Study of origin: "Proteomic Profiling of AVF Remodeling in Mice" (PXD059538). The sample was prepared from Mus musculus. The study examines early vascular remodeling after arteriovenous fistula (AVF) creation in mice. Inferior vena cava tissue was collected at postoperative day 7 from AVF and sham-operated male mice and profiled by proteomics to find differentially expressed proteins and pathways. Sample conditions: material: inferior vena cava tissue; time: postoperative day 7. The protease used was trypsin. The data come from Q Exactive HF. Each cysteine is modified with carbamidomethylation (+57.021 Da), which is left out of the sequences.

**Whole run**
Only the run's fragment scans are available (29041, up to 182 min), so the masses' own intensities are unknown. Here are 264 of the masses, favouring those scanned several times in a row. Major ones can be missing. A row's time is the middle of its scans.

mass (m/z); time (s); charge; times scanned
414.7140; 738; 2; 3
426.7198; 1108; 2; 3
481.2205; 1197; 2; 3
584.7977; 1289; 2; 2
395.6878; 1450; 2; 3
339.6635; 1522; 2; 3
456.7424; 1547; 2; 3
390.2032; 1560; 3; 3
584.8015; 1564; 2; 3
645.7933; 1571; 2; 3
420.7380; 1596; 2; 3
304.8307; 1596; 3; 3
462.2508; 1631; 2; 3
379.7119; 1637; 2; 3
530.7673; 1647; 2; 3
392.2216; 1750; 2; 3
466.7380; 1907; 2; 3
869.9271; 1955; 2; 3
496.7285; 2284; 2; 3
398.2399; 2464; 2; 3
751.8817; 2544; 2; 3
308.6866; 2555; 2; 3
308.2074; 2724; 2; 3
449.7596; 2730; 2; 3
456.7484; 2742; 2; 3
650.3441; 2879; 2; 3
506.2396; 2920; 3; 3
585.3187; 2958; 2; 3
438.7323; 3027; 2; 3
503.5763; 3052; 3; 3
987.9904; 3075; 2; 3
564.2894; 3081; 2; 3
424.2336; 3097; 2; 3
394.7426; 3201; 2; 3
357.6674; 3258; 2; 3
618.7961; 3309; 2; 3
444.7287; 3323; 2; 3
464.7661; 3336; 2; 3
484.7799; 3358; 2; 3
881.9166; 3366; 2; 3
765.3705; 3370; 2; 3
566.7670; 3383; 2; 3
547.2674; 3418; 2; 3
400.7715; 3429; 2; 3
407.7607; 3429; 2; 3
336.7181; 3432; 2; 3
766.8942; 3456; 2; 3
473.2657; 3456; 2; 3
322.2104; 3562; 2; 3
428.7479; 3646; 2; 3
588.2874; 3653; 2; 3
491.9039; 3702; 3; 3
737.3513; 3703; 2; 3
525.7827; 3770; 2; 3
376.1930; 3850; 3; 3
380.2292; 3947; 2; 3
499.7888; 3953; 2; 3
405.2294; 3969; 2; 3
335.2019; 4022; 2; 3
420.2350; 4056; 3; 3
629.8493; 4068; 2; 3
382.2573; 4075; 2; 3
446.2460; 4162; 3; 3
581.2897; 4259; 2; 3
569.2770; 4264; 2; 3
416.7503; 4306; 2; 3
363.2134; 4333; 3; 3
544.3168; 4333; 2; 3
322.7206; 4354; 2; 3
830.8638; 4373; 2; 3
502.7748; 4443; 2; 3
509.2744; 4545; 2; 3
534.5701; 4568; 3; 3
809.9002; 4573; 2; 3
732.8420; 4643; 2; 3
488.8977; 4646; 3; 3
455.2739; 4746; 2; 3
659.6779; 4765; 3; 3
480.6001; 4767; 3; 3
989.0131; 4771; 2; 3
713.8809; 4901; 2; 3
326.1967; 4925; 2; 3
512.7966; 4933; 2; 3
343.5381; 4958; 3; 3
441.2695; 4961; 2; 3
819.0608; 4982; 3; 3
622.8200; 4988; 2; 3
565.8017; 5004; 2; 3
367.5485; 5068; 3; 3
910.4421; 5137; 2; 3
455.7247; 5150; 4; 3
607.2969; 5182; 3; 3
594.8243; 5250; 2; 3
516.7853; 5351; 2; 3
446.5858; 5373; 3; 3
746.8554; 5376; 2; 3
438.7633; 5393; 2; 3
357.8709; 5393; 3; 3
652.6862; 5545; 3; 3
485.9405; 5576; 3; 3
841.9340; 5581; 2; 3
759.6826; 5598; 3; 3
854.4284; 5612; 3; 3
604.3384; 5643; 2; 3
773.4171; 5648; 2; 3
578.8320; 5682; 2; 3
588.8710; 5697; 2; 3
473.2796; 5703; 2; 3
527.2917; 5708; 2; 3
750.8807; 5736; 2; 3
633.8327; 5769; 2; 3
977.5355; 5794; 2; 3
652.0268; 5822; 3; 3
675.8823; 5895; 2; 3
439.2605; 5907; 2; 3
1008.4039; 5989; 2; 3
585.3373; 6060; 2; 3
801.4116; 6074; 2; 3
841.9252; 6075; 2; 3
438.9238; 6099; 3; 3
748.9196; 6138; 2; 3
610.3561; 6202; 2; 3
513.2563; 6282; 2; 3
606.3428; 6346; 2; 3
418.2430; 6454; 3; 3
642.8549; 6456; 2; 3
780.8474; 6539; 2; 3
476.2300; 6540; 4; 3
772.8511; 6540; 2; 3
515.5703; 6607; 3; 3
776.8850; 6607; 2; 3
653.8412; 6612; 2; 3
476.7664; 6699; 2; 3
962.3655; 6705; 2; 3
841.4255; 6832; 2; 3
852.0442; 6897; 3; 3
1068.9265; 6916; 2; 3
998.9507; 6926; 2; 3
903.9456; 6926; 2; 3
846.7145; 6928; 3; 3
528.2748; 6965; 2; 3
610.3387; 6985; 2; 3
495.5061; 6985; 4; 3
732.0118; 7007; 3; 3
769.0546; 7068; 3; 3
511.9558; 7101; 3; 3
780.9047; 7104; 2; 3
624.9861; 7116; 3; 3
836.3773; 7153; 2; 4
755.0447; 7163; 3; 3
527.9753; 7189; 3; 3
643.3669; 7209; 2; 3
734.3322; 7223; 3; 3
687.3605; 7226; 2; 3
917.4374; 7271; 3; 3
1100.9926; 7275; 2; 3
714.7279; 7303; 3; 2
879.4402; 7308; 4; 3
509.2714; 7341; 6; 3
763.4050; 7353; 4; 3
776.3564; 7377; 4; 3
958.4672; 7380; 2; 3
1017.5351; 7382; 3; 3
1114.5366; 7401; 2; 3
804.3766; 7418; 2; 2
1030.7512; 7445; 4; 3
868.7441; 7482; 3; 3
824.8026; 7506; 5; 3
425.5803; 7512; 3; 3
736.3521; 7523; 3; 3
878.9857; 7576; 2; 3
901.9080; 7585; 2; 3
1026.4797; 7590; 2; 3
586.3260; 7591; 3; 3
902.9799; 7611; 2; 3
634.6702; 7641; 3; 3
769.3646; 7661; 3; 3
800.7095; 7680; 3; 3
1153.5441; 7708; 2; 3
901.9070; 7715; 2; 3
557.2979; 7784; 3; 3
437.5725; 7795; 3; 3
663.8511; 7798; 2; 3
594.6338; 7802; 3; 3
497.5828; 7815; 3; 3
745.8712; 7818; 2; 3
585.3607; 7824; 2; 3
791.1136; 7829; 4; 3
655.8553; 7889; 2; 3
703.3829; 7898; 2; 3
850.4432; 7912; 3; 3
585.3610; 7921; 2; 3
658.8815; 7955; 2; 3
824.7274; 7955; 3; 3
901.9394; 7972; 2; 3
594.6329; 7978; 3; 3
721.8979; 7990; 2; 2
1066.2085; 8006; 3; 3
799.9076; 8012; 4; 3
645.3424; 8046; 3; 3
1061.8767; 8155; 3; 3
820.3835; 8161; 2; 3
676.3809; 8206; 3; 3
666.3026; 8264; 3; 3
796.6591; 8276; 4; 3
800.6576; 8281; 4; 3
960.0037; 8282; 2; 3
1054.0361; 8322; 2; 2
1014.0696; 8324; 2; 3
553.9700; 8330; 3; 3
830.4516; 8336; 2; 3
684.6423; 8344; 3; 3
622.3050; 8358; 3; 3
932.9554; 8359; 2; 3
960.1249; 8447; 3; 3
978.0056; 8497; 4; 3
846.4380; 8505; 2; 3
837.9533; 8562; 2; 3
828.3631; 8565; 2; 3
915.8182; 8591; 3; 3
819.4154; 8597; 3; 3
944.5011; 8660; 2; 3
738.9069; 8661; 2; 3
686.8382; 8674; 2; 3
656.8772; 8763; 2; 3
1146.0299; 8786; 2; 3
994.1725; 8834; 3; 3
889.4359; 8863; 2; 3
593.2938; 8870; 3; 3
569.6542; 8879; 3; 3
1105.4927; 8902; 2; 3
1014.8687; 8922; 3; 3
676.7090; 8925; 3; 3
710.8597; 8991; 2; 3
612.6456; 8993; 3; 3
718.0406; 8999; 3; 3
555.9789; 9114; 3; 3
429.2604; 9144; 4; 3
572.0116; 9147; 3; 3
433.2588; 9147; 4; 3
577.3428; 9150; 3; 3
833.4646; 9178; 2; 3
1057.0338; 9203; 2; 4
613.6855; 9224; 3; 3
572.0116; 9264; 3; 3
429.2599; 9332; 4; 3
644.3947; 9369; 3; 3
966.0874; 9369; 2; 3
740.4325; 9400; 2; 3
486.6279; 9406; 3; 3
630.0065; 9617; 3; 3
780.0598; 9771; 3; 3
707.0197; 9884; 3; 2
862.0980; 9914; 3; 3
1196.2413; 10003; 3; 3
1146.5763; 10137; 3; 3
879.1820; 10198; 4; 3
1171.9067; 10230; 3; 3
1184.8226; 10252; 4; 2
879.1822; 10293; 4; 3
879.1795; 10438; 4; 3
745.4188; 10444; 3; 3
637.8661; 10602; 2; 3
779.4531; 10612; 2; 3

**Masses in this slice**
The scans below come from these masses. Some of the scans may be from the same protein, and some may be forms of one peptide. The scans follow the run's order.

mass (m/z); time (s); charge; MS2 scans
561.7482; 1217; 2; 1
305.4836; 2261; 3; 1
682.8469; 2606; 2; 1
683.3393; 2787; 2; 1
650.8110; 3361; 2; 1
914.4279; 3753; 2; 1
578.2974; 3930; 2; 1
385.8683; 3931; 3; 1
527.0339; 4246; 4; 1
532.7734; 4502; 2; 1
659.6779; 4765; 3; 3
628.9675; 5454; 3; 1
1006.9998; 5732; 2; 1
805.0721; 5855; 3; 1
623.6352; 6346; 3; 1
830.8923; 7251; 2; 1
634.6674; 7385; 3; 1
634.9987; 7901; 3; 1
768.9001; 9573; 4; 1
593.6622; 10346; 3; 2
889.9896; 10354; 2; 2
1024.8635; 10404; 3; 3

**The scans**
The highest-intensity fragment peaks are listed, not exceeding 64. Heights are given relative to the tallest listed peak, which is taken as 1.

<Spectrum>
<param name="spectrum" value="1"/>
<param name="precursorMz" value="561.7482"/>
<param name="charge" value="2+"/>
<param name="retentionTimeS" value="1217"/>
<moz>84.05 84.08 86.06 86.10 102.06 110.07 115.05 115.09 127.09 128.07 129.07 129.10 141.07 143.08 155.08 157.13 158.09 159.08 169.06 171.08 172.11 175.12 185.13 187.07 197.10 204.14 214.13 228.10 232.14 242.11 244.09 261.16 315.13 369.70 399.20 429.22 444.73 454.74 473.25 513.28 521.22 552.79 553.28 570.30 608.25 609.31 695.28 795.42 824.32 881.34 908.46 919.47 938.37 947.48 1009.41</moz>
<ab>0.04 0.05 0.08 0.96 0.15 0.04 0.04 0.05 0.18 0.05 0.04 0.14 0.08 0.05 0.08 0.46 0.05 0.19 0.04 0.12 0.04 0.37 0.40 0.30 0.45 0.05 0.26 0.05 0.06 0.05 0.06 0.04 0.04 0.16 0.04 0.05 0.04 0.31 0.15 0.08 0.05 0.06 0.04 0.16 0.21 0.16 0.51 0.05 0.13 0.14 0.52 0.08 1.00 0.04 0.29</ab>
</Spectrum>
Peptide: LAGGESSCEGR
Estimated probability: 0.99
Protein: Scavenger receptor cysteine-rich type 1 protein M130 (Cd163, Q2VLH6)
Ion assignments: y1 (175.12) | y2 (232.14) | y4 (521.22) | y5 (608.25) | y6 (695.28) | y7 (824.32) | y8 (881.34) | y9 (938.37) | y10 (1009.41) | b2 (185.13) | y1-NH3 (158.09) | y2-H2O (214.13) | a2 (157.13) | GG internal (115.05) | AG internal (129.07) | GE-CO internal (159.08) | GE-H2O internal (169.06) | GE internal (187.07) | GGE internal (244.09) | AGGE internal (315.13) | immonium E-H2O (84.05) | immonium L/I (86.10) | immonium E (102.06)

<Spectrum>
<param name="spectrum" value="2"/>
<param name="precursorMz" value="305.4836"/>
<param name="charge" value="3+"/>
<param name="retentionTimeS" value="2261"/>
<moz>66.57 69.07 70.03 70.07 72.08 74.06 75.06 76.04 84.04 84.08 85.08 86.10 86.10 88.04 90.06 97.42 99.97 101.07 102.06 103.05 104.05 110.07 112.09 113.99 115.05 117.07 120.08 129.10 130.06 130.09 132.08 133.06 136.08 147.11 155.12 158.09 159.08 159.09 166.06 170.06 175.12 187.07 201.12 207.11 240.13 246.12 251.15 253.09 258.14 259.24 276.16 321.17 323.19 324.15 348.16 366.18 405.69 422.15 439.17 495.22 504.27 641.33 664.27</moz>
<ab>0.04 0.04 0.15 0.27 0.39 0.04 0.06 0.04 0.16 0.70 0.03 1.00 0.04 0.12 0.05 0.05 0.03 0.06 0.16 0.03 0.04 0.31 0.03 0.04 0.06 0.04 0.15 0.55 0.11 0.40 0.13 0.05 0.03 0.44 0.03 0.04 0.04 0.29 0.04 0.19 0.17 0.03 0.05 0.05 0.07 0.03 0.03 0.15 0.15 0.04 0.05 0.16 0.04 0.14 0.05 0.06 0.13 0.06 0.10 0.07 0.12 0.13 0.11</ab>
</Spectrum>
Peptide: SWHDIEK
Estimated probability: 0.99
Protein: Protein transport protein Sec23A (Sec23a, Q01405) (or a close relative)
Ion assignments: y1 (147.11) | y1²⁺ (74.06) | y2 (276.16) | y4 (504.27) | y5 (641.33) | y5²⁺ (321.17) | y1-H2O (129.10) | y1-NH3 (130.09) | y2-H2O (258.14) | y6-NH3²⁺ (405.69) | a2 (246.12) | HDI internal (366.18) | WHD internal (439.17) | HDIE internal (495.22) | immonium E-H2O (84.04) | immonium K-NH3 (84.08) | immonium L/I (86.10) | immonium D (88.04) | immonium E (102.06) | immonium H (110.07) | immonium W (159.09)

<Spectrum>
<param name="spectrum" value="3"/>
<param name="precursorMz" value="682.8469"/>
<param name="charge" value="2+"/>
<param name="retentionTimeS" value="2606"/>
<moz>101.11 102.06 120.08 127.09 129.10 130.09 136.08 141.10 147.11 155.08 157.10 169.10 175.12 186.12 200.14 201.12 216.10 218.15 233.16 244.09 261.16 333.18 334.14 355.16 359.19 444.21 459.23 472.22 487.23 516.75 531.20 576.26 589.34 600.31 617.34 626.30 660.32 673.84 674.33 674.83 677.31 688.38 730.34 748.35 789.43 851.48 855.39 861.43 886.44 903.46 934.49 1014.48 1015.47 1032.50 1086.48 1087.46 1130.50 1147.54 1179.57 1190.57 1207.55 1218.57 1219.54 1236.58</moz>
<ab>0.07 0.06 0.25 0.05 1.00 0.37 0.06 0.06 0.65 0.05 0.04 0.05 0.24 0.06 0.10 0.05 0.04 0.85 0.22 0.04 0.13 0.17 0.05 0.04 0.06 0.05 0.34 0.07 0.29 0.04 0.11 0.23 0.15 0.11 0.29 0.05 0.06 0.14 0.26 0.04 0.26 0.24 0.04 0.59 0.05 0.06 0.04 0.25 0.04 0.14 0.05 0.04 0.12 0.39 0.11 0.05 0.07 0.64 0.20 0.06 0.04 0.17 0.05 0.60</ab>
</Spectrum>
Peptide: KGFGNIATNEDAK
Estimated probability: 0.99
Protein: Fibrinogen beta chain (Fgb, Q8K0E8)
Ion assignments: y1 (147.11) | y2 (218.15) | y3 (333.18) | y5 (576.26) | y6 (677.31) | y7 (748.35) | y8 (861.43) | y10²⁺ (516.75) | y11 (1179.57) | y12 (1236.58) | b2 (186.12) | b6 (617.34) | b7 (688.38) | b8 (789.43) | b9 (903.46) | b10 (1032.50) | b11 (1147.54) | b12 (1218.57) | y1-H2O (129.10) | y1-NH3 (130.09) | y2-H2O (200.14) | y2-NH3 (201.12) | y4-H2O (444.21) | y7-H2O (730.34) | b2-NH3 (169.10) | b5-NH3 (487.23) | b6-NH3 (600.31) | b9-NH3 (886.44) | b11-NH3 (1130.50) | a1 (101.11) | a6 (589.34) | a12 (1190.57) | prec-H2O²⁺ (673.84) | prec-NH3²⁺ (674.33) | TN internal (216.10) | NE internal (244.09) | immonium E (102.06) | immonium F (120.08)

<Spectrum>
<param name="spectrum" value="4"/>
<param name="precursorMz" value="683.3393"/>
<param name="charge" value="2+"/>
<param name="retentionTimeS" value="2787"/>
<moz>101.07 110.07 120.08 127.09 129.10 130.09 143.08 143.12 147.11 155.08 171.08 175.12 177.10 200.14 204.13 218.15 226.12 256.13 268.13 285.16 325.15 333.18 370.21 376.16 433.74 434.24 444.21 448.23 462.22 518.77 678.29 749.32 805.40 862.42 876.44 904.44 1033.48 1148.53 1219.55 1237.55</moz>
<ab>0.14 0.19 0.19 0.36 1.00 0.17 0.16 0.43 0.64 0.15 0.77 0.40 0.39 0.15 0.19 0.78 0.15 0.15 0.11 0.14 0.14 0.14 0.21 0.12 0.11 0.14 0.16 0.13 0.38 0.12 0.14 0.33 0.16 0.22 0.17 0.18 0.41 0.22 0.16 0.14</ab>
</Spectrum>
Compared with scan 3, the neutral mass is about 0.98 Da heavier. Recurring here: that scan's y1, y2 and y3. Moved by the same mass: scan 3's b9 to 904.44, b10 to 1033.48, b11 to 1148.53, b12 to 1219.55, y6 to 678.29.
Peptide: KGFGNIATN(deam)EDAK
Estimated probability: 0.99
Protein: Fibrinogen beta chain (Fgb, Q8K0E8)
Ion assignments: y1 (147.11) | y2 (218.15) | y3 (333.18) | y4 (462.22) | y6 (678.29) | y7 (749.32) | y8 (862.42) | y12 (1237.55) | b9 (904.44) | b10 (1033.48) | b11 (1148.53) | b12 (1219.55) | y1-H2O (129.10) | y1-NH3 (130.09) | y2-H2O (200.14) | y4-H2O (444.21) | GNI internal (285.16) | immonium F (120.08)

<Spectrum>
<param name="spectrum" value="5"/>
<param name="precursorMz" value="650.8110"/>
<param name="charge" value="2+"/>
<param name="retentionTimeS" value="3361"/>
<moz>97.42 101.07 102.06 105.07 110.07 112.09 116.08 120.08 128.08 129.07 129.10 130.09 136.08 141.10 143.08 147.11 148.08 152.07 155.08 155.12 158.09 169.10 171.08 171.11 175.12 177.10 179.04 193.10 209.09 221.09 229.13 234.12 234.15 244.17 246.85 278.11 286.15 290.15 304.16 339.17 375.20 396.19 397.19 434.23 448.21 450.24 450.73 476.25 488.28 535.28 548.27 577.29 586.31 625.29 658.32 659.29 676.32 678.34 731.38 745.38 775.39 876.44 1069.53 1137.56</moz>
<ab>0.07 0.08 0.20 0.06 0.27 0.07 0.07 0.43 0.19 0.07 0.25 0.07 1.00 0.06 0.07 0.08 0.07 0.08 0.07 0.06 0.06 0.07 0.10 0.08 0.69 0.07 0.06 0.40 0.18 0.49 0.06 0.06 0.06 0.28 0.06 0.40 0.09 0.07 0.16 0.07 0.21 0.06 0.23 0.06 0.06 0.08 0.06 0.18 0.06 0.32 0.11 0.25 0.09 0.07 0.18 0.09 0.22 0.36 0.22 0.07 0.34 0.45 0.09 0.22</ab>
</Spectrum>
Peptide: YGGFTVQNEASK
Estimated probability: 0.99
Protein: Fibrinogen beta chain (Fgb, Q8K0E8)
Ion assignments: y1 (147.11) | y2 (234.15) | y4 (434.23) | y5 (548.27) | y6 (676.32) | y7 (775.39) | y8 (876.44) | y11 (1137.56) | b2 (221.09) | b3 (278.11) | b6 (625.29) | y1-H2O (129.10) | y1-NH3 (130.09) | y6-H2O (658.32) | y6-NH3 (659.29) | a2 (193.10) | FTVQ internal (476.25) | immonium Q (101.07) | immonium E (102.06) | immonium F (120.08) | immonium Y (136.08)

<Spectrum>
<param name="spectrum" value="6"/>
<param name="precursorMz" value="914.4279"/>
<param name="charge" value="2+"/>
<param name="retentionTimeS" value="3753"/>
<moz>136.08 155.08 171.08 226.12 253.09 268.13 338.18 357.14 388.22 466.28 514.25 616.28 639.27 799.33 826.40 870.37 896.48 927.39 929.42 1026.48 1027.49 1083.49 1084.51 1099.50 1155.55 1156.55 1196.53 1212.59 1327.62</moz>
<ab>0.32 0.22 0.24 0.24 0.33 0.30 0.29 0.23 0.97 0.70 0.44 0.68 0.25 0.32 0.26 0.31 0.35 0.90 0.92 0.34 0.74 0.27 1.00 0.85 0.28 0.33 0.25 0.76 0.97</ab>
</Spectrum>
Peptide: SLYHDITGDTSGDYRK
Estimated probability: 0.90
Protein: Annexin A11 (Anxa11, P97384)
Ion assignments: y3 (466.28) | y7 (826.40) | y10 (1099.50) | y11 (1212.59) | y12 (1327.62) | b5 (616.28) | immonium Y (136.08)

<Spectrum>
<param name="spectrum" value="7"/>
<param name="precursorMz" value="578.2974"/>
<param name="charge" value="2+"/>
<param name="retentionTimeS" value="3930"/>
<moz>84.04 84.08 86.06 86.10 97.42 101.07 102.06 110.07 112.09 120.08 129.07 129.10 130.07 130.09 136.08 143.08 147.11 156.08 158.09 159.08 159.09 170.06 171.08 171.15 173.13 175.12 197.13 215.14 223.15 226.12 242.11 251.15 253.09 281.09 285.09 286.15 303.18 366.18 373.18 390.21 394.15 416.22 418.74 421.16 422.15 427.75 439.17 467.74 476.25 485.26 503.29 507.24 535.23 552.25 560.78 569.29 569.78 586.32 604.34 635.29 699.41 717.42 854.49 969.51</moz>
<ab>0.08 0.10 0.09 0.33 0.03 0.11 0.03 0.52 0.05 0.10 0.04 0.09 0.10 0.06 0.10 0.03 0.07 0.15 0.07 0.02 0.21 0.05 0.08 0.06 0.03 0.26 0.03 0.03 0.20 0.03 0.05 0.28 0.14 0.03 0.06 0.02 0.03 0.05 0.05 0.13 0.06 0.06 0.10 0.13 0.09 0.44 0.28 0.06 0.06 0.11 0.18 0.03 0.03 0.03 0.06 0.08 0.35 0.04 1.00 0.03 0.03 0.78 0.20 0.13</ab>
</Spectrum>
Peptide: WDHLTLSQR
Estimated probability: 0.99
Protein: Metalloproteinase inhibitor 3 (Timp3, P39876)
Ion assignments: y1 (175.12) | y2 (303.18) | y3 (390.21) | y4 (503.29) | y5 (604.34) | y6 (717.42) | y7 (854.49) | y7²⁺ (427.75) | y8 (969.51) | y8²⁺ (485.26) | b3 (439.17) | b4 (552.25) | y1-NH3 (158.09) | y2-NH3 (286.15) | y3-NH3 (373.18) | y5-H2O (586.32) | y6-H2O (699.41) | y7-H2O²⁺ (418.74) | y8-H2O²⁺ (476.25) | b3-H2O (421.16) | b5-H2O (635.29) | prec-H2O²⁺ (569.29) | prec-NH3²⁺ (569.78) | LT-H2O internal (197.13) | LT internal (215.14) | HL-CO internal (223.15) | HL internal (251.15) | DH internal (253.09) | DHL internal (366.18) | immonium Q-NH3 (84.04) | immonium L/I (86.10) | immonium Q (101.07) | immonium H (110.07) | immonium R-NH3 (112.09) | immonium W (159.09)

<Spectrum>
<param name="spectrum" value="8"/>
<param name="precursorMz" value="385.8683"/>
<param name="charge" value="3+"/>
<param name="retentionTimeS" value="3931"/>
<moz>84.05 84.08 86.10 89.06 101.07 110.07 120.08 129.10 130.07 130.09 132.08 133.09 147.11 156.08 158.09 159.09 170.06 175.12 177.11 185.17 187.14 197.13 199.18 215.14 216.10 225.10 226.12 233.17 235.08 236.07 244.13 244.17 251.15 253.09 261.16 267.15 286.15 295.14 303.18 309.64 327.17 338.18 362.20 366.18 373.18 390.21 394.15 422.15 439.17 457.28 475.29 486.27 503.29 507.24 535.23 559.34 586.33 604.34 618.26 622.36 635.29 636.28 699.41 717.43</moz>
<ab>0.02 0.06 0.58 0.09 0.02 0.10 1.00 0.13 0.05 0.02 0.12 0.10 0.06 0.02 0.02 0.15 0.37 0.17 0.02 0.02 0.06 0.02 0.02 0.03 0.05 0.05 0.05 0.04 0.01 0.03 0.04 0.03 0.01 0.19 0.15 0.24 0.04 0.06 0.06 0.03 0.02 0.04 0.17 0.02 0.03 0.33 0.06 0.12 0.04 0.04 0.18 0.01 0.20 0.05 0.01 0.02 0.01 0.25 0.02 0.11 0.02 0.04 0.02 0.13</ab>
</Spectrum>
Same neutral mass as scan 7, in a different charge state and at about the same time. Recurring here: scan 7's b3, y1, y2, y3, y4, y5 and y6.
Peptide: WDHLTLSQR
Estimated probability: 0.99
Protein: Metalloproteinase inhibitor 3 (Timp3, P39876)
Ion assignments: y1 (175.12) | y2 (303.18) | y3 (390.21) | y4 (503.29) | y5 (604.34) | y6 (717.43) | b3 (439.17) | y1-NH3 (158.09) | y2-NH3 (286.15) | y3-NH3 (373.18) | y4-NH3 (486.27) | y5-H2O (586.33) | y6-H2O (699.41) | b5-H2O (635.29) | DHL internal (366.18) | immonium Q-NH3 (84.05) | immonium L/I (86.10) | immonium Q (101.07) | immonium H (110.07) | immonium W (159.09)

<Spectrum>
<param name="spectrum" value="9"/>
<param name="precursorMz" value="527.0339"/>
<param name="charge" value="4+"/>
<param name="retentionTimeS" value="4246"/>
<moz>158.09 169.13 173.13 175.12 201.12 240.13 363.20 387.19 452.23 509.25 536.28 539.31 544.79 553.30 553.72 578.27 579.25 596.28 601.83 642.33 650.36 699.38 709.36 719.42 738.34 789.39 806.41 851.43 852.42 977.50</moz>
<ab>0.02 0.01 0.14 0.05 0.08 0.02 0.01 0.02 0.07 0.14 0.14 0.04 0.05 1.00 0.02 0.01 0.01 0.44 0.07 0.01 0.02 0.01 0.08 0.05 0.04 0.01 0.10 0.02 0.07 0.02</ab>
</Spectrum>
Peptide: KEEPPSLRPAPPPISGGGYR
Estimated probability: 0.99
Protein: Fibrinogen beta chain (Fgb, Q8K0E8)
Ion assignments: y1 (175.12) | y4 (452.23) | y5 (509.25) | y6 (596.28) | y7 (709.36) | y8 (806.41) | y11²⁺ (536.28) | b3 (387.19) | b10²⁺ (553.30) | b11²⁺ (601.83) | b12²⁺ (650.36) | y1-NH3 (158.09) | y6-H2O (578.27) | y8-NH3 (789.39) | b2-H2O (240.13) | b10-NH3²⁺ (544.79) | SL-CO internal (173.13) | SL internal (201.12) | PAPP internal (363.20)

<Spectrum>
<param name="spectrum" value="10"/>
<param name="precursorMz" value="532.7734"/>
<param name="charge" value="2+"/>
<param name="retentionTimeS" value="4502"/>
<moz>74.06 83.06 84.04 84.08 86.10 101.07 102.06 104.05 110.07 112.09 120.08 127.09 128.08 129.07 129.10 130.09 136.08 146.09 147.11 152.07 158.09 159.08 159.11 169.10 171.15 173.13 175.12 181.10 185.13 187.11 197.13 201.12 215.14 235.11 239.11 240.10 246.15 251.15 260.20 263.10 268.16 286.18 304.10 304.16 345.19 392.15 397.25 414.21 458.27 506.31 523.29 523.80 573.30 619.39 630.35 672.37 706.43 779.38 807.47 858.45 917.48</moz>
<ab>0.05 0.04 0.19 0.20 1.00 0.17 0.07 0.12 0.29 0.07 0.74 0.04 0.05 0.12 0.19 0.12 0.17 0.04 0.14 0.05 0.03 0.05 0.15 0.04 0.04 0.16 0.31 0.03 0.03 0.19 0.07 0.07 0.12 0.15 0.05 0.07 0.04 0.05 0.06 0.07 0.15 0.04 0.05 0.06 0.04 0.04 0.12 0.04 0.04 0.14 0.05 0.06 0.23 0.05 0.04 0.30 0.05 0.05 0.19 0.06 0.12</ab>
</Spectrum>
Peptide: FDELYHLK
Estimated probability: 0.90
Protein: Disks large-associated protein 4 (Dlgap4, B1AZP2)
Ion assignments: y1 (147.11) | y2 (260.20) | y3 (397.25) | y7 (917.48) | b2 (263.10) | y1-H2O (129.10) | y1-NH3 (130.09) | a2 (235.11) | LYH internal (414.21) | immonium E-H2O (84.04) | immonium K-NH3 (84.08) | immonium L/I (86.10) | immonium E (102.06) | immonium H (110.07) | immonium F (120.08) | immonium Y (136.08)

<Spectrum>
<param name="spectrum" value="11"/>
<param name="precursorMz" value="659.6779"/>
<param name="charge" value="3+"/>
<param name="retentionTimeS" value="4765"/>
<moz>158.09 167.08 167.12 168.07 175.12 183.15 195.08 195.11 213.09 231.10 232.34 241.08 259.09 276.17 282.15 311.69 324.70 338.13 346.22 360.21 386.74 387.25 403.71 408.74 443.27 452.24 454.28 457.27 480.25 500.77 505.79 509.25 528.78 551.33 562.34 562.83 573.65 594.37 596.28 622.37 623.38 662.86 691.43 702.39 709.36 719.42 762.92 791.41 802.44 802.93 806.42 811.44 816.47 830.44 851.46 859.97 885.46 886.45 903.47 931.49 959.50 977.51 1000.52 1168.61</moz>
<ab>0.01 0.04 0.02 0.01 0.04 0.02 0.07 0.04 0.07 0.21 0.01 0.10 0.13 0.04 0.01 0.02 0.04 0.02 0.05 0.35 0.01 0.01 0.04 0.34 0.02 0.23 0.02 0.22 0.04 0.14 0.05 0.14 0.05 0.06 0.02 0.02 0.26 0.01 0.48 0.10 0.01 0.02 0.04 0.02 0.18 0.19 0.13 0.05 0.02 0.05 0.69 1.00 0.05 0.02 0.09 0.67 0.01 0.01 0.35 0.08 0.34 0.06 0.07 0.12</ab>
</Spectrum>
Against scan 9, this peptide measures about 128.09 Da lighter. The peaks in common include that scan's y1, y5, y6, y7 and y8. Shifted by that mass: that scan's b3 to 259.09 (b2 here).
Peptide: EEPPSLRPAPPPISGGGYR
Estimated probability: 0.99
Protein: Fibrinogen beta chain (Fgb, Q8K0E8)
Ion assignments: y1 (175.12) | y5 (509.25) | y6 (596.28) | y7 (709.36) | y8 (806.42) | y8²⁺ (403.71) | y9 (903.47) | y9²⁺ (452.24) | y10 (1000.52) | y10²⁺ (500.77) | y12 (1168.61) | y13²⁺ (662.86) | y15²⁺ (762.92) | y16²⁺ (811.44) | y17²⁺ (859.97) | y17³⁺ (573.65) | b2 (259.09) | b9 (977.51) | y1-NH3 (158.09) | y9-H2O (885.46) | y9-NH3 (886.45) | y16-H2O²⁺ (802.44) | y16-NH3²⁺ (802.93) | y17-NH3²⁺ (851.46) | b2-H2O (241.08) | b3-H2O (338.13) | b7-H2O (791.41) | b9-H2O (959.50) | b9-H2O²⁺ (480.25) | b10-H2O²⁺ (528.78) | a2 (231.10) | PP-CO internal (167.12) | PP internal (195.11) | PPS internal (282.15) | PSLR internal (454.28) | PPSLR internal (551.33) | PSLRPA internal (622.37)

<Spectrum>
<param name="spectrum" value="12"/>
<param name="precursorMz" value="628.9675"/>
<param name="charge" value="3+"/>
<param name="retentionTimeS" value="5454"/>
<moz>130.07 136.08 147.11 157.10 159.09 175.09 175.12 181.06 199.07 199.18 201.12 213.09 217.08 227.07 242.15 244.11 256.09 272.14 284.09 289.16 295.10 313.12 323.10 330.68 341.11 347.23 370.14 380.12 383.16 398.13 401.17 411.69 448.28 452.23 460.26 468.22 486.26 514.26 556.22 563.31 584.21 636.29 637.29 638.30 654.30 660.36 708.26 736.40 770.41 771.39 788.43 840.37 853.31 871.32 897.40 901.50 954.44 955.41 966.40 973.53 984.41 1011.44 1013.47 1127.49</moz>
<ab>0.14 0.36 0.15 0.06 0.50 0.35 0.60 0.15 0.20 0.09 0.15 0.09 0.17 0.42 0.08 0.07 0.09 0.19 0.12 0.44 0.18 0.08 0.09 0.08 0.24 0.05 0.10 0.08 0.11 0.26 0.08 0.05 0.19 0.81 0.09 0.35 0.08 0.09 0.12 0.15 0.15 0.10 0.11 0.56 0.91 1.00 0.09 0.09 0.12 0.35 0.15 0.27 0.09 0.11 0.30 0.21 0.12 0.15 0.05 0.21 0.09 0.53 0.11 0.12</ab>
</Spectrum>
Peptide: GGETSEM(ox)YLIQPDTSIK
Estimated probability: 0.99
Protein: Fibrinogen beta chain (Fgb, Q8K0E8)
Ion assignments: y1 (147.11) | y3 (347.23) | y4 (448.28) | y5 (563.31) | y6 (660.36) | y6²⁺ (330.68) | y7 (788.43) | y8 (901.50) | b7 (708.26) | b8 (871.32) | b9 (984.41) | y7-H2O (770.41) | y7-NH3 (771.39) | b8-H2O (853.31) | b9-H2O (966.40) | PDTS internal (401.17) | PDTSI internal (514.26) | immonium Y (136.08)

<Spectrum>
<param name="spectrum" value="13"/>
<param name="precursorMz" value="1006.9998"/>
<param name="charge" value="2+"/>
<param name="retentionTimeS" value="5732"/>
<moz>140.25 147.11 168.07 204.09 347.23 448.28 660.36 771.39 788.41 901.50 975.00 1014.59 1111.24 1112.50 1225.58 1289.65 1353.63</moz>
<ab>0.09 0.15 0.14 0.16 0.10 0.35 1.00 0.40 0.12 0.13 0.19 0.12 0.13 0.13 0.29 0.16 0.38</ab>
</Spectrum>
Compared with scan 12, the neutral mass is about 128.10 Da heavier. Recurring here: scan 12's y1, y3, y4, y6, y7 and y8. Shifted by that mass: that scan's b9 to 1112.50 (b10 here).
Peptide: KGGETSEM(ox)YLIQPDTSIK
Estimated probability: 0.90
Protein: Fibrinogen beta chain (Fgb, Q8K0E8)
Ion assignments: y1 (147.11) | y3 (347.23) | y4 (448.28) | y6 (660.36) | y7 (788.41) | y8 (901.50) | y9 (1014.59) | b10 (1112.50) | b11 (1225.58) | b12 (1353.63) | y7-NH3 (771.39) | b12-CH4SO (1289.65) | prec-CH4SO²⁺ (975.00)

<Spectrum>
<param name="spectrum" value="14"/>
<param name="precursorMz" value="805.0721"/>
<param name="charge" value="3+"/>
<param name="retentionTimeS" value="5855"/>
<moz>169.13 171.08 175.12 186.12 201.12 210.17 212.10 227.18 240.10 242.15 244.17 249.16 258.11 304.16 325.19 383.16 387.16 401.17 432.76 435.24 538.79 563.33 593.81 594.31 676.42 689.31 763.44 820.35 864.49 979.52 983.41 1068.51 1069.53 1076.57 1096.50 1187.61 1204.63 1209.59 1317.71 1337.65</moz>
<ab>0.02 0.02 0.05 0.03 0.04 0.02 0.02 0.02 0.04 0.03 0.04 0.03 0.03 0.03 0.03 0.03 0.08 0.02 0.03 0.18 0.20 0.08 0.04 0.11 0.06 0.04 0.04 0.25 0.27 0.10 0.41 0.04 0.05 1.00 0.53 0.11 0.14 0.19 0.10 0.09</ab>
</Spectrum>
Peptide: KGGETSEMYLIQPDTSIKPYR
Estimated probability: 0.99
Protein: Fibrinogen beta chain (Fgb, Q8K0E8)
Ion assignments: y1 (175.12) | y3 (435.24) | y4 (563.33) | y5 (676.42) | y6 (763.44) | y7 (864.49) | y7²⁺ (432.76) | y8 (979.52) | y9 (1076.57) | y9²⁺ (538.79) | y10 (1204.63) | y11 (1317.71) | b2 (186.12) | b7 (689.31) | b8 (820.35) | b9 (983.41) | b10 (1096.50) | b11 (1209.59) | b12 (1337.65) | y10-NH3 (1187.61) | y10-H2O²⁺ (593.81) | y10-NH3²⁺ (594.31) | a10 (1068.51) | SI internal (201.12) | LI internal (227.18) | IQ internal (242.15) | PDTS internal (401.17)

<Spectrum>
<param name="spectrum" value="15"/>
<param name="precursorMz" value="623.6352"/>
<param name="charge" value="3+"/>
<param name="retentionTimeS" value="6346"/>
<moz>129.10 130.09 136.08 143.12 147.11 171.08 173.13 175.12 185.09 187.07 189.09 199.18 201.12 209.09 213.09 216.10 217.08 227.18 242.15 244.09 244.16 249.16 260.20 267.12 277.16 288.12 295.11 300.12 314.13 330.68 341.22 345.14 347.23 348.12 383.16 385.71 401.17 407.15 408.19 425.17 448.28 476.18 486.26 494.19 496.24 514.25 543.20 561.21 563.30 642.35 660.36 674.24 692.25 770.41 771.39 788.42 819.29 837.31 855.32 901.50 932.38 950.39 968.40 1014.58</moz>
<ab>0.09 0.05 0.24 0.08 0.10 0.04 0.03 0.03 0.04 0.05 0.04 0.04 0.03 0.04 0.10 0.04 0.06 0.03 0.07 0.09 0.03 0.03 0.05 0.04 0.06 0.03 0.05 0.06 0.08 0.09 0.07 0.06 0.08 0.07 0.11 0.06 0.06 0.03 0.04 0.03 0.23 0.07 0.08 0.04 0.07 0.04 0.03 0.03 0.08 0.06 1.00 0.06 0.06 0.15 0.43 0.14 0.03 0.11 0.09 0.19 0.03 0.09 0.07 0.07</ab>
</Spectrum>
Relative to scan 12, this peptide measures about 16.00 Da lighter. The peaks in common include that scan's y1, y3, y4, y5, y6, y6²⁺, y7 and y8. Moved by the same mass: scan 12's b7 to 692.25, b8 to 855.32, b9 to 968.40.
Peptide: GGETSEMYLIQPDTSIK
Estimated probability: 0.99
Protein: Fibrinogen beta chain (Fgb, Q8K0E8)
Ion assignments: y1 (147.11) | y2 (260.20) | y3 (347.23) | y4 (448.28) | y5 (563.30) | y6 (660.36) | y6²⁺ (330.68) | y7 (788.42) | y8 (901.50) | y9 (1014.58) | b3 (244.09) | b4 (345.14) | b6 (561.21) | b7 (692.25) | b8 (855.32) | b9 (968.40) | y1-H2O (129.10) | y1-NH3 (130.09) | y6-H2O (642.35) | y7-H2O (770.41) | y7-NH3 (771.39) | y7-H2O²⁺ (385.71) | b6-H2O (543.20) | b7-H2O (674.24) | b8-H2O (837.31) | b9-H2O (950.39) | a3 (216.10) | TS-H2O internal (171.08) | SI-CO internal (173.13) | PD-CO internal (185.09) | GE internal (187.07) | TS internal (189.09) | LI-CO internal (199.18) | SI internal (201.12) | PD internal (213.09) | SE internal (217.08) | LI internal (227.18) | IQ internal (242.15) | YL-CO internal (249.16) | MY-CO internal (267.12) | YL internal (277.16) | GET internal (288.12) | MY internal (295.11) | PDT internal (314.13) | SEM internal (348.12) | PDTS internal (401.17) | MYL internal (408.19) | PDTSI internal (514.25) | immonium Y (136.08)

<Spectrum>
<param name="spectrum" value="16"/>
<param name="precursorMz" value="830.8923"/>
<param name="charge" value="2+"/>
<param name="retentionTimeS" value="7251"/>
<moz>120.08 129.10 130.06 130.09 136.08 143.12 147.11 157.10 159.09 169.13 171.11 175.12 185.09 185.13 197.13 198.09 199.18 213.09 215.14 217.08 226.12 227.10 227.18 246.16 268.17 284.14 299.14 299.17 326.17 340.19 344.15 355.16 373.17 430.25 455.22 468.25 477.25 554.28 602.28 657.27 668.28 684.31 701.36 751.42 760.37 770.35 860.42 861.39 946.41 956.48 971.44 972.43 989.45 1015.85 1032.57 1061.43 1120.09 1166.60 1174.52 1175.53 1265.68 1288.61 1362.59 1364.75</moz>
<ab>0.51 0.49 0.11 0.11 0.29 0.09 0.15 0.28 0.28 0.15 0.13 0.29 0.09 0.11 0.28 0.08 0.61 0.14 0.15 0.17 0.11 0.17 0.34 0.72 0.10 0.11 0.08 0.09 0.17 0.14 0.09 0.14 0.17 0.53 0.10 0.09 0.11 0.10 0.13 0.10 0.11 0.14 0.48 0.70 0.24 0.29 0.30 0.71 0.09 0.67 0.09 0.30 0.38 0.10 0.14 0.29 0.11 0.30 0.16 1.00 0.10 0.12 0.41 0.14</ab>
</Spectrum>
Peptide: GVDTLWQCPSSPWK
Estimated probability: 0.99
Protein: Scavenger receptor cysteine-rich type 1 protein M130 (Cd163, Q2VLH6)
Ion assignments: y1 (147.11) | y3 (430.25) | y6 (701.36) | y7 (861.39) | y8 (989.45) | y9 (1175.53) | y10 (1288.61) | b2 (157.10) | b4 (373.17) | y1-NH3 (130.09) | y8-H2O (971.44) | y8-NH3 (972.43) | b4-H2O (355.16) | b5-H2O (468.25) | a2 (129.10) | immonium W (159.09)

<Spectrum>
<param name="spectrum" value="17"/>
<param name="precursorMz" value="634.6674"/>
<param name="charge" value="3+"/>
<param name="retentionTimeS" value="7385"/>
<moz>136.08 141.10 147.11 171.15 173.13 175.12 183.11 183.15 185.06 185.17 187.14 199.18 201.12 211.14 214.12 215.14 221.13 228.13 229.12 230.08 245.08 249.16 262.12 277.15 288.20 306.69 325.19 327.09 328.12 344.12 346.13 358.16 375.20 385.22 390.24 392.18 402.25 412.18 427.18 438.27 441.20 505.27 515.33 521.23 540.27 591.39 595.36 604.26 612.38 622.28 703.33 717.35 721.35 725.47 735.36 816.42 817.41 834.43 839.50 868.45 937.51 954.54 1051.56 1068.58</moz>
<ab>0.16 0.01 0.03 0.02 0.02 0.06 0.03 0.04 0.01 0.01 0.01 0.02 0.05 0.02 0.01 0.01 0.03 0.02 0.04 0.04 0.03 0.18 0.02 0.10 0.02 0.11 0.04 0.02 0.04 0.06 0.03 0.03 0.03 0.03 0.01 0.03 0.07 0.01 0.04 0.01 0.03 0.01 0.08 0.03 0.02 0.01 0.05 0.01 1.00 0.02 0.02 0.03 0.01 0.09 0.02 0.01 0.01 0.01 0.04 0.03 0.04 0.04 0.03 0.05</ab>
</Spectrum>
Peptide: LYIDETVNDNIPLNLR
Estimated probability: 0.99
Protein: Fibrinogen beta chain (Fgb, Q8K0E8)
Ion assignments: y1 (175.12) | y2 (288.20) | y3 (402.25) | y4 (515.33) | y5 (612.38) | y5²⁺ (306.69) | y6 (725.47) | y7 (839.50) | y8 (954.54) | y9 (1068.58) | b2 (277.15) | b3 (390.24) | b4 (505.27) | b6 (735.36) | b7 (834.43) | y3-NH3 (385.22) | y5-NH3 (595.36) | y8-NH3 (937.51) | y9-NH3 (1051.56) | b6-H2O (717.35) | b7-H2O (816.42) | a2 (249.16) | TV-CO internal (173.13) | TV-H2O internal (183.11) | IP-CO internal (183.15) | TV internal (201.12) | IP internal (211.14) | VN internal (214.12) | NI internal (228.13) | ID internal (229.12) | ND internal (230.08) | DE internal (245.08) | NIP internal (325.19) | DET-H2O internal (328.12) | NDN internal (344.12) | DET internal (346.13) | IDE internal (358.16) | YID internal (392.18) | NIPL internal (438.27) | YIDE internal (521.23) | immonium Y (136.08)

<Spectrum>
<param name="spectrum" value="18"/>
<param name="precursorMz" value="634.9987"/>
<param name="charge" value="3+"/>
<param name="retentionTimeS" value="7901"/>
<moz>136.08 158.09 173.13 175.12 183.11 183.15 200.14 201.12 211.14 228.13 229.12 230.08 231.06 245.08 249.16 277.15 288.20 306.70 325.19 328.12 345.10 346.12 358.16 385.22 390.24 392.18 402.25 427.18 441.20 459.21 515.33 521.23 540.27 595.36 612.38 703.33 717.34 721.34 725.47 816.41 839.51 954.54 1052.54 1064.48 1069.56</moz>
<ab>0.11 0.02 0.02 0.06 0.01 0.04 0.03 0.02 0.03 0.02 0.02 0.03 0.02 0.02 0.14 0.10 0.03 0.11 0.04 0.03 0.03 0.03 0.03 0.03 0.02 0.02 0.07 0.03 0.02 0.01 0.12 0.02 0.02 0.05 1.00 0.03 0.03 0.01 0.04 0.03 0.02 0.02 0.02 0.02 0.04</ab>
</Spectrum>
Compared with scan 17, the neutral mass is about 0.99 Da heavier. Shared peaks include scan 17's y2, y3, y4, y5, y5²⁺, y6, y7 and y8. Shifted by that mass: that scan's y9 to 1069.56.
Peptide: LYIDETVN(deam)DNIPLNLR
Estimated probability: 0.98
Protein: Fibrinogen beta chain (Fgb, Q8K0E8)
Ion assignments: y1 (175.12) | y2 (288.20) | y3 (402.25) | y4 (515.33) | y5 (612.38) | y5²⁺ (306.70) | y6 (725.47) | y7 (839.51) | y8 (954.54) | y9 (1069.56) | b2 (277.15) | b3 (390.24) | b9 (1064.48) | y1-NH3 (158.09) | y3-NH3 (385.22) | y5-NH3 (595.36) | y9-NH3 (1052.54) | b6-H2O (717.34) | b7-H2O (816.41) | a2 (249.16) | TV-CO internal (173.13) | TV-H2O internal (183.11) | IP-CO internal (183.15) | NI-CO internal (200.14) | TV internal (201.12) | IP internal (211.14) | NI internal (228.13) | ID internal (229.12) | DN internal (230.08) | N(deam)D internal (231.06) | DE internal (245.08) | NIP internal (325.19) | DET-H2O internal (328.12) | N(deam)DN internal (345.10) | DET internal (346.12) | IDE internal (358.16) | YID internal (392.18) | IDET internal (459.21) | YIDE internal (521.23) | immonium Y (136.08)

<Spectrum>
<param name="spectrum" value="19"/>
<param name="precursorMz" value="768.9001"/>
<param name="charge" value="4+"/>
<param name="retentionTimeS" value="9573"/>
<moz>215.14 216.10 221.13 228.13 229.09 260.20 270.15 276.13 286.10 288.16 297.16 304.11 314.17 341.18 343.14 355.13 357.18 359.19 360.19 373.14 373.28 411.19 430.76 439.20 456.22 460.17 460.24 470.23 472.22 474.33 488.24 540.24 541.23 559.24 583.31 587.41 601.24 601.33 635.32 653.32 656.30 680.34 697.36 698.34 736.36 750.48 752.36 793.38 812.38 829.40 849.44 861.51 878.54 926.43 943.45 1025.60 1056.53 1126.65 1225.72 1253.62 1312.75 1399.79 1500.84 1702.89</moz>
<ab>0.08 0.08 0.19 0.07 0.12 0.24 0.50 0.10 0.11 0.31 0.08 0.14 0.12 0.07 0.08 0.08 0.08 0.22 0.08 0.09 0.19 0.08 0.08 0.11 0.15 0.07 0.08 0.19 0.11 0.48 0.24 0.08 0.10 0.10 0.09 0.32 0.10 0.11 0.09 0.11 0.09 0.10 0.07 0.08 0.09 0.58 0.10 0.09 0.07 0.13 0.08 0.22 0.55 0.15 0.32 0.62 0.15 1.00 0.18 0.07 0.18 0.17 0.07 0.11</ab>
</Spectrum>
Peptide: SSIAELNNNIQSVSDTSSVTFQYLTLLK
Estimated probability: 0.99
Protein: Fibrinogen beta chain (Fgb, Q8K0E8)
Ion assignments: y2 (260.20) | y3 (373.28) | y4 (474.33) | y5 (587.41) | y6 (750.48) | y7 (878.54) | y8 (1025.60) | y9 (1126.65) | y10 (1225.72) | y11 (1312.75) | y12 (1399.79) | y13 (1500.84) | y15 (1702.89) | b3 (288.16) | b4 (359.19) | b5 (488.24) | b8 (829.40) | b9 (943.45) | b10 (1056.53) | y7-NH3 (861.51) | y7-H2O²⁺ (430.76) | b3-H2O (270.15) | b4-H2O (341.18) | b5-H2O (470.23) | b6-H2O (583.31) | b7-H2O (697.36) | b7-NH3 (698.34) | b8-NH3 (812.38) | b9-NH3 (926.43) | b12-H2O (1253.62) | a5 (460.24) | LT internal (215.14) | QS internal (216.10) | LN internal (228.13) | NN internal (229.09) | FQ internal (276.13) | SDT-H2O internal (286.10) | SDT internal (304.11) | IAE internal (314.17) | NNN internal (343.14) | ELN internal (357.18) | FQY internal (439.20) | LNNN internal (456.22)

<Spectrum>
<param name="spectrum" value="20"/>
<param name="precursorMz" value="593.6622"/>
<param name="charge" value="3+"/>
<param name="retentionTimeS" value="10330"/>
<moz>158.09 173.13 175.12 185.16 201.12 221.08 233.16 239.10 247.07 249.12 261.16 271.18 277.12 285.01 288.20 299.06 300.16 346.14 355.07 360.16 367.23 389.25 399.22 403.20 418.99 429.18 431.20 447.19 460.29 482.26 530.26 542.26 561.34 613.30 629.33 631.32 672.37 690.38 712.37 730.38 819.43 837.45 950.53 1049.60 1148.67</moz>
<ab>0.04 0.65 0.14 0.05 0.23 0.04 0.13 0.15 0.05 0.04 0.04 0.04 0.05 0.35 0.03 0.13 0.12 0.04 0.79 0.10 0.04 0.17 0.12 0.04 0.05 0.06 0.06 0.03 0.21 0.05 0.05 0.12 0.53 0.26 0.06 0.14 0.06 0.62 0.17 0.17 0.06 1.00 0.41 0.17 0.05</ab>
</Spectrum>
Peptide: TVMDLAVVLFETATLR
Estimated probability: 0.99
Protein: Endoplasmin (Hsp90b1, P08113)
Ion assignments: y1 (175.12) | y2 (288.20) | y3 (389.25) | y4 (460.29) | y5 (561.34) | y6 (690.38) | y7 (837.45) | y8 (950.53) | y9 (1049.60) | y10 (1148.67) | b2 (201.12) | b4 (447.19) | b6 (631.32) | b7 (730.38) | y1-NH3 (158.09) | y2-NH3 (271.18) | y6-H2O (672.37) | y7-H2O (819.43) | b4-H2O (429.18) | b5-H2O (542.26) | b6-H2O (613.30) | b7-H2O (712.37) | a2 (173.13) | LF-CO internal (233.16) | MD internal (247.07) | FE-CO internal (249.12) | LF internal (261.16) | FE internal (277.12) | DLA internal (300.16) | VMD internal (346.14) | MDL internal (360.16) | DLAV internal (399.22) | MDLA internal (431.20)

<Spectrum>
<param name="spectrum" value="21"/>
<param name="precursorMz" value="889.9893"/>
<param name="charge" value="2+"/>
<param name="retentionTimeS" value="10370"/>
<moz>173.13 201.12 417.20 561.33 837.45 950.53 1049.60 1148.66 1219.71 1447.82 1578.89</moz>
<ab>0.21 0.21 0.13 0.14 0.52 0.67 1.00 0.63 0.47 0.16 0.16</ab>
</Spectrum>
Same neutral mass as scan 20, at another charge. The peaks in common include that scan's b2, y5, y7, y8, y9 and y10.
Peptide: TVMDLAVVLFETATLR
Estimated probability: 0.99
Protein: Endoplasmin (Hsp90b1, P08113)
Ion assignments: y5 (561.33) | y7 (837.45) | y8 (950.53) | y9 (1049.60) | y10 (1148.66) | y11 (1219.71) | y13 (1447.82) | b2 (201.12) | a2 (173.13)

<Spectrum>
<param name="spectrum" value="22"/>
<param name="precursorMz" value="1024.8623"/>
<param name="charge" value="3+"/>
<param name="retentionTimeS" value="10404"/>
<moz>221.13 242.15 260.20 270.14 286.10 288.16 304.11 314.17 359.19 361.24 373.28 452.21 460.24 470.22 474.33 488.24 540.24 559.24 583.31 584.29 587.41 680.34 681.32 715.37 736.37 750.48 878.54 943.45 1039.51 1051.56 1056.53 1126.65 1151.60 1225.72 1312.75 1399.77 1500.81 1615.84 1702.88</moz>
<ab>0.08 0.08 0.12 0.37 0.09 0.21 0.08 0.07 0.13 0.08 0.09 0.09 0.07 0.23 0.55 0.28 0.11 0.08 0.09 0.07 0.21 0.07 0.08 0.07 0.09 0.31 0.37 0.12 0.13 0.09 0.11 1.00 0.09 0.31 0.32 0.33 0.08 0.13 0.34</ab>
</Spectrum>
The same neutral mass as scan 19, at another charge, but 14 min later. Recurring here: scan 19's y5, y6, y7, y9, y10, y11, y12 and y15.
Peptide: SSIAELNNNIQSVSDTSSVTFQYLTLLK
Estimated probability: 0.99
Protein: Fibrinogen beta chain (Fgb, Q8K0E8)
Ion assignments: y2 (260.20) | y3 (373.28) | y4 (474.33) | y5 (587.41) | y6 (750.48) | y7 (878.54) | y9 (1126.65) | y10 (1225.72) | y11 (1312.75) | y12 (1399.77) | y14 (1615.84) | y15 (1702.88) | b3 (288.16) | b4 (359.19) | b5 (488.24) | b7 (715.37) | b9 (943.45) | b10 (1056.53) | b3-H2O (270.14) | b5-H2O (470.22) | b6-H2O (583.31) | b10-NH3 (1039.51) | a5 (460.24) | IQ internal (242.15) | SDT-H2O internal (286.10) | SDT internal (304.11) | IAE internal (314.17) | TFQY internal (540.24)

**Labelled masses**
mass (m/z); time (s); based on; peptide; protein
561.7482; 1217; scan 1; LAGGESSCEGR; Cd163
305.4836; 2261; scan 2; SWHDIEK; Sec23a (or a close relative)
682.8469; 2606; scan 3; KGFGNIATNEDAK; Fgb
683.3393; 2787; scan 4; KGFGNIATN(deam)EDAK; Fgb
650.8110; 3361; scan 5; YGGFTVQNEASK; Fgb
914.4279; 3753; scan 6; SLYHDITGDTSGDYRK; Anxa11
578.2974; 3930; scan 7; WDHLTLSQR; Timp3
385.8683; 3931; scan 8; WDHLTLSQR; Timp3
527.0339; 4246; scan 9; KEEPPSLRPAPPPISGGGYR; Fgb
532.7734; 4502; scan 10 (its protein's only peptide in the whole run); FDELYHLK; Dlgap4 (rests on one peptide)
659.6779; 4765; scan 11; EEPPSLRPAPPPISGGGYR; Fgb
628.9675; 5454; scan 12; GGETSEM(ox)YLIQPDTSIK; Fgb
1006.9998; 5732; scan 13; KGGETSEM(ox)YLIQPDTSIK; Fgb
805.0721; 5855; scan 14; KGGETSEMYLIQPDTSIKPYR; Fgb
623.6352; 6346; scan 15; GGETSEMYLIQPDTSIK; Fgb
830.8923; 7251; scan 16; GVDTLWQCPSSPWK; Cd163
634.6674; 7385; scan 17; LYIDETVNDNIPLNLR; Fgb
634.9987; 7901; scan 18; LYIDETVN(deam)DNIPLNLR; Fgb
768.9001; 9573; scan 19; SSIAELNNNIQSVSDTSSVTFQYLTLLK; Fgb
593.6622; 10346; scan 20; TVMDLAVVLFETATLR; Hsp90b1
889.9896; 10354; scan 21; TVMDLAVVLFETATLR; Hsp90b1
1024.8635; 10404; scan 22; SSIAELNNNIQSVSDTSSVTFQYLTLLK; Fgb

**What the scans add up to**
- Scans 1 and 16: 2 peptides of Scavenger receptor cysteine-rich type 1 protein M130 (Cd163, Q2VLH6). These scans cover residues 584-594 and 898-911 of its 1121 residues.
- Scans 3, 4, 5, 9, 11, 12, 13, 14, 15, 17, 18, 19 and 22: 9 peptides of Fibrinogen beta chain (Fgb, Q8K0E8). These scans cover residues 43-62, 115-142, 171-186, 237-257, 291-303 and 346-357 of its 481 residues.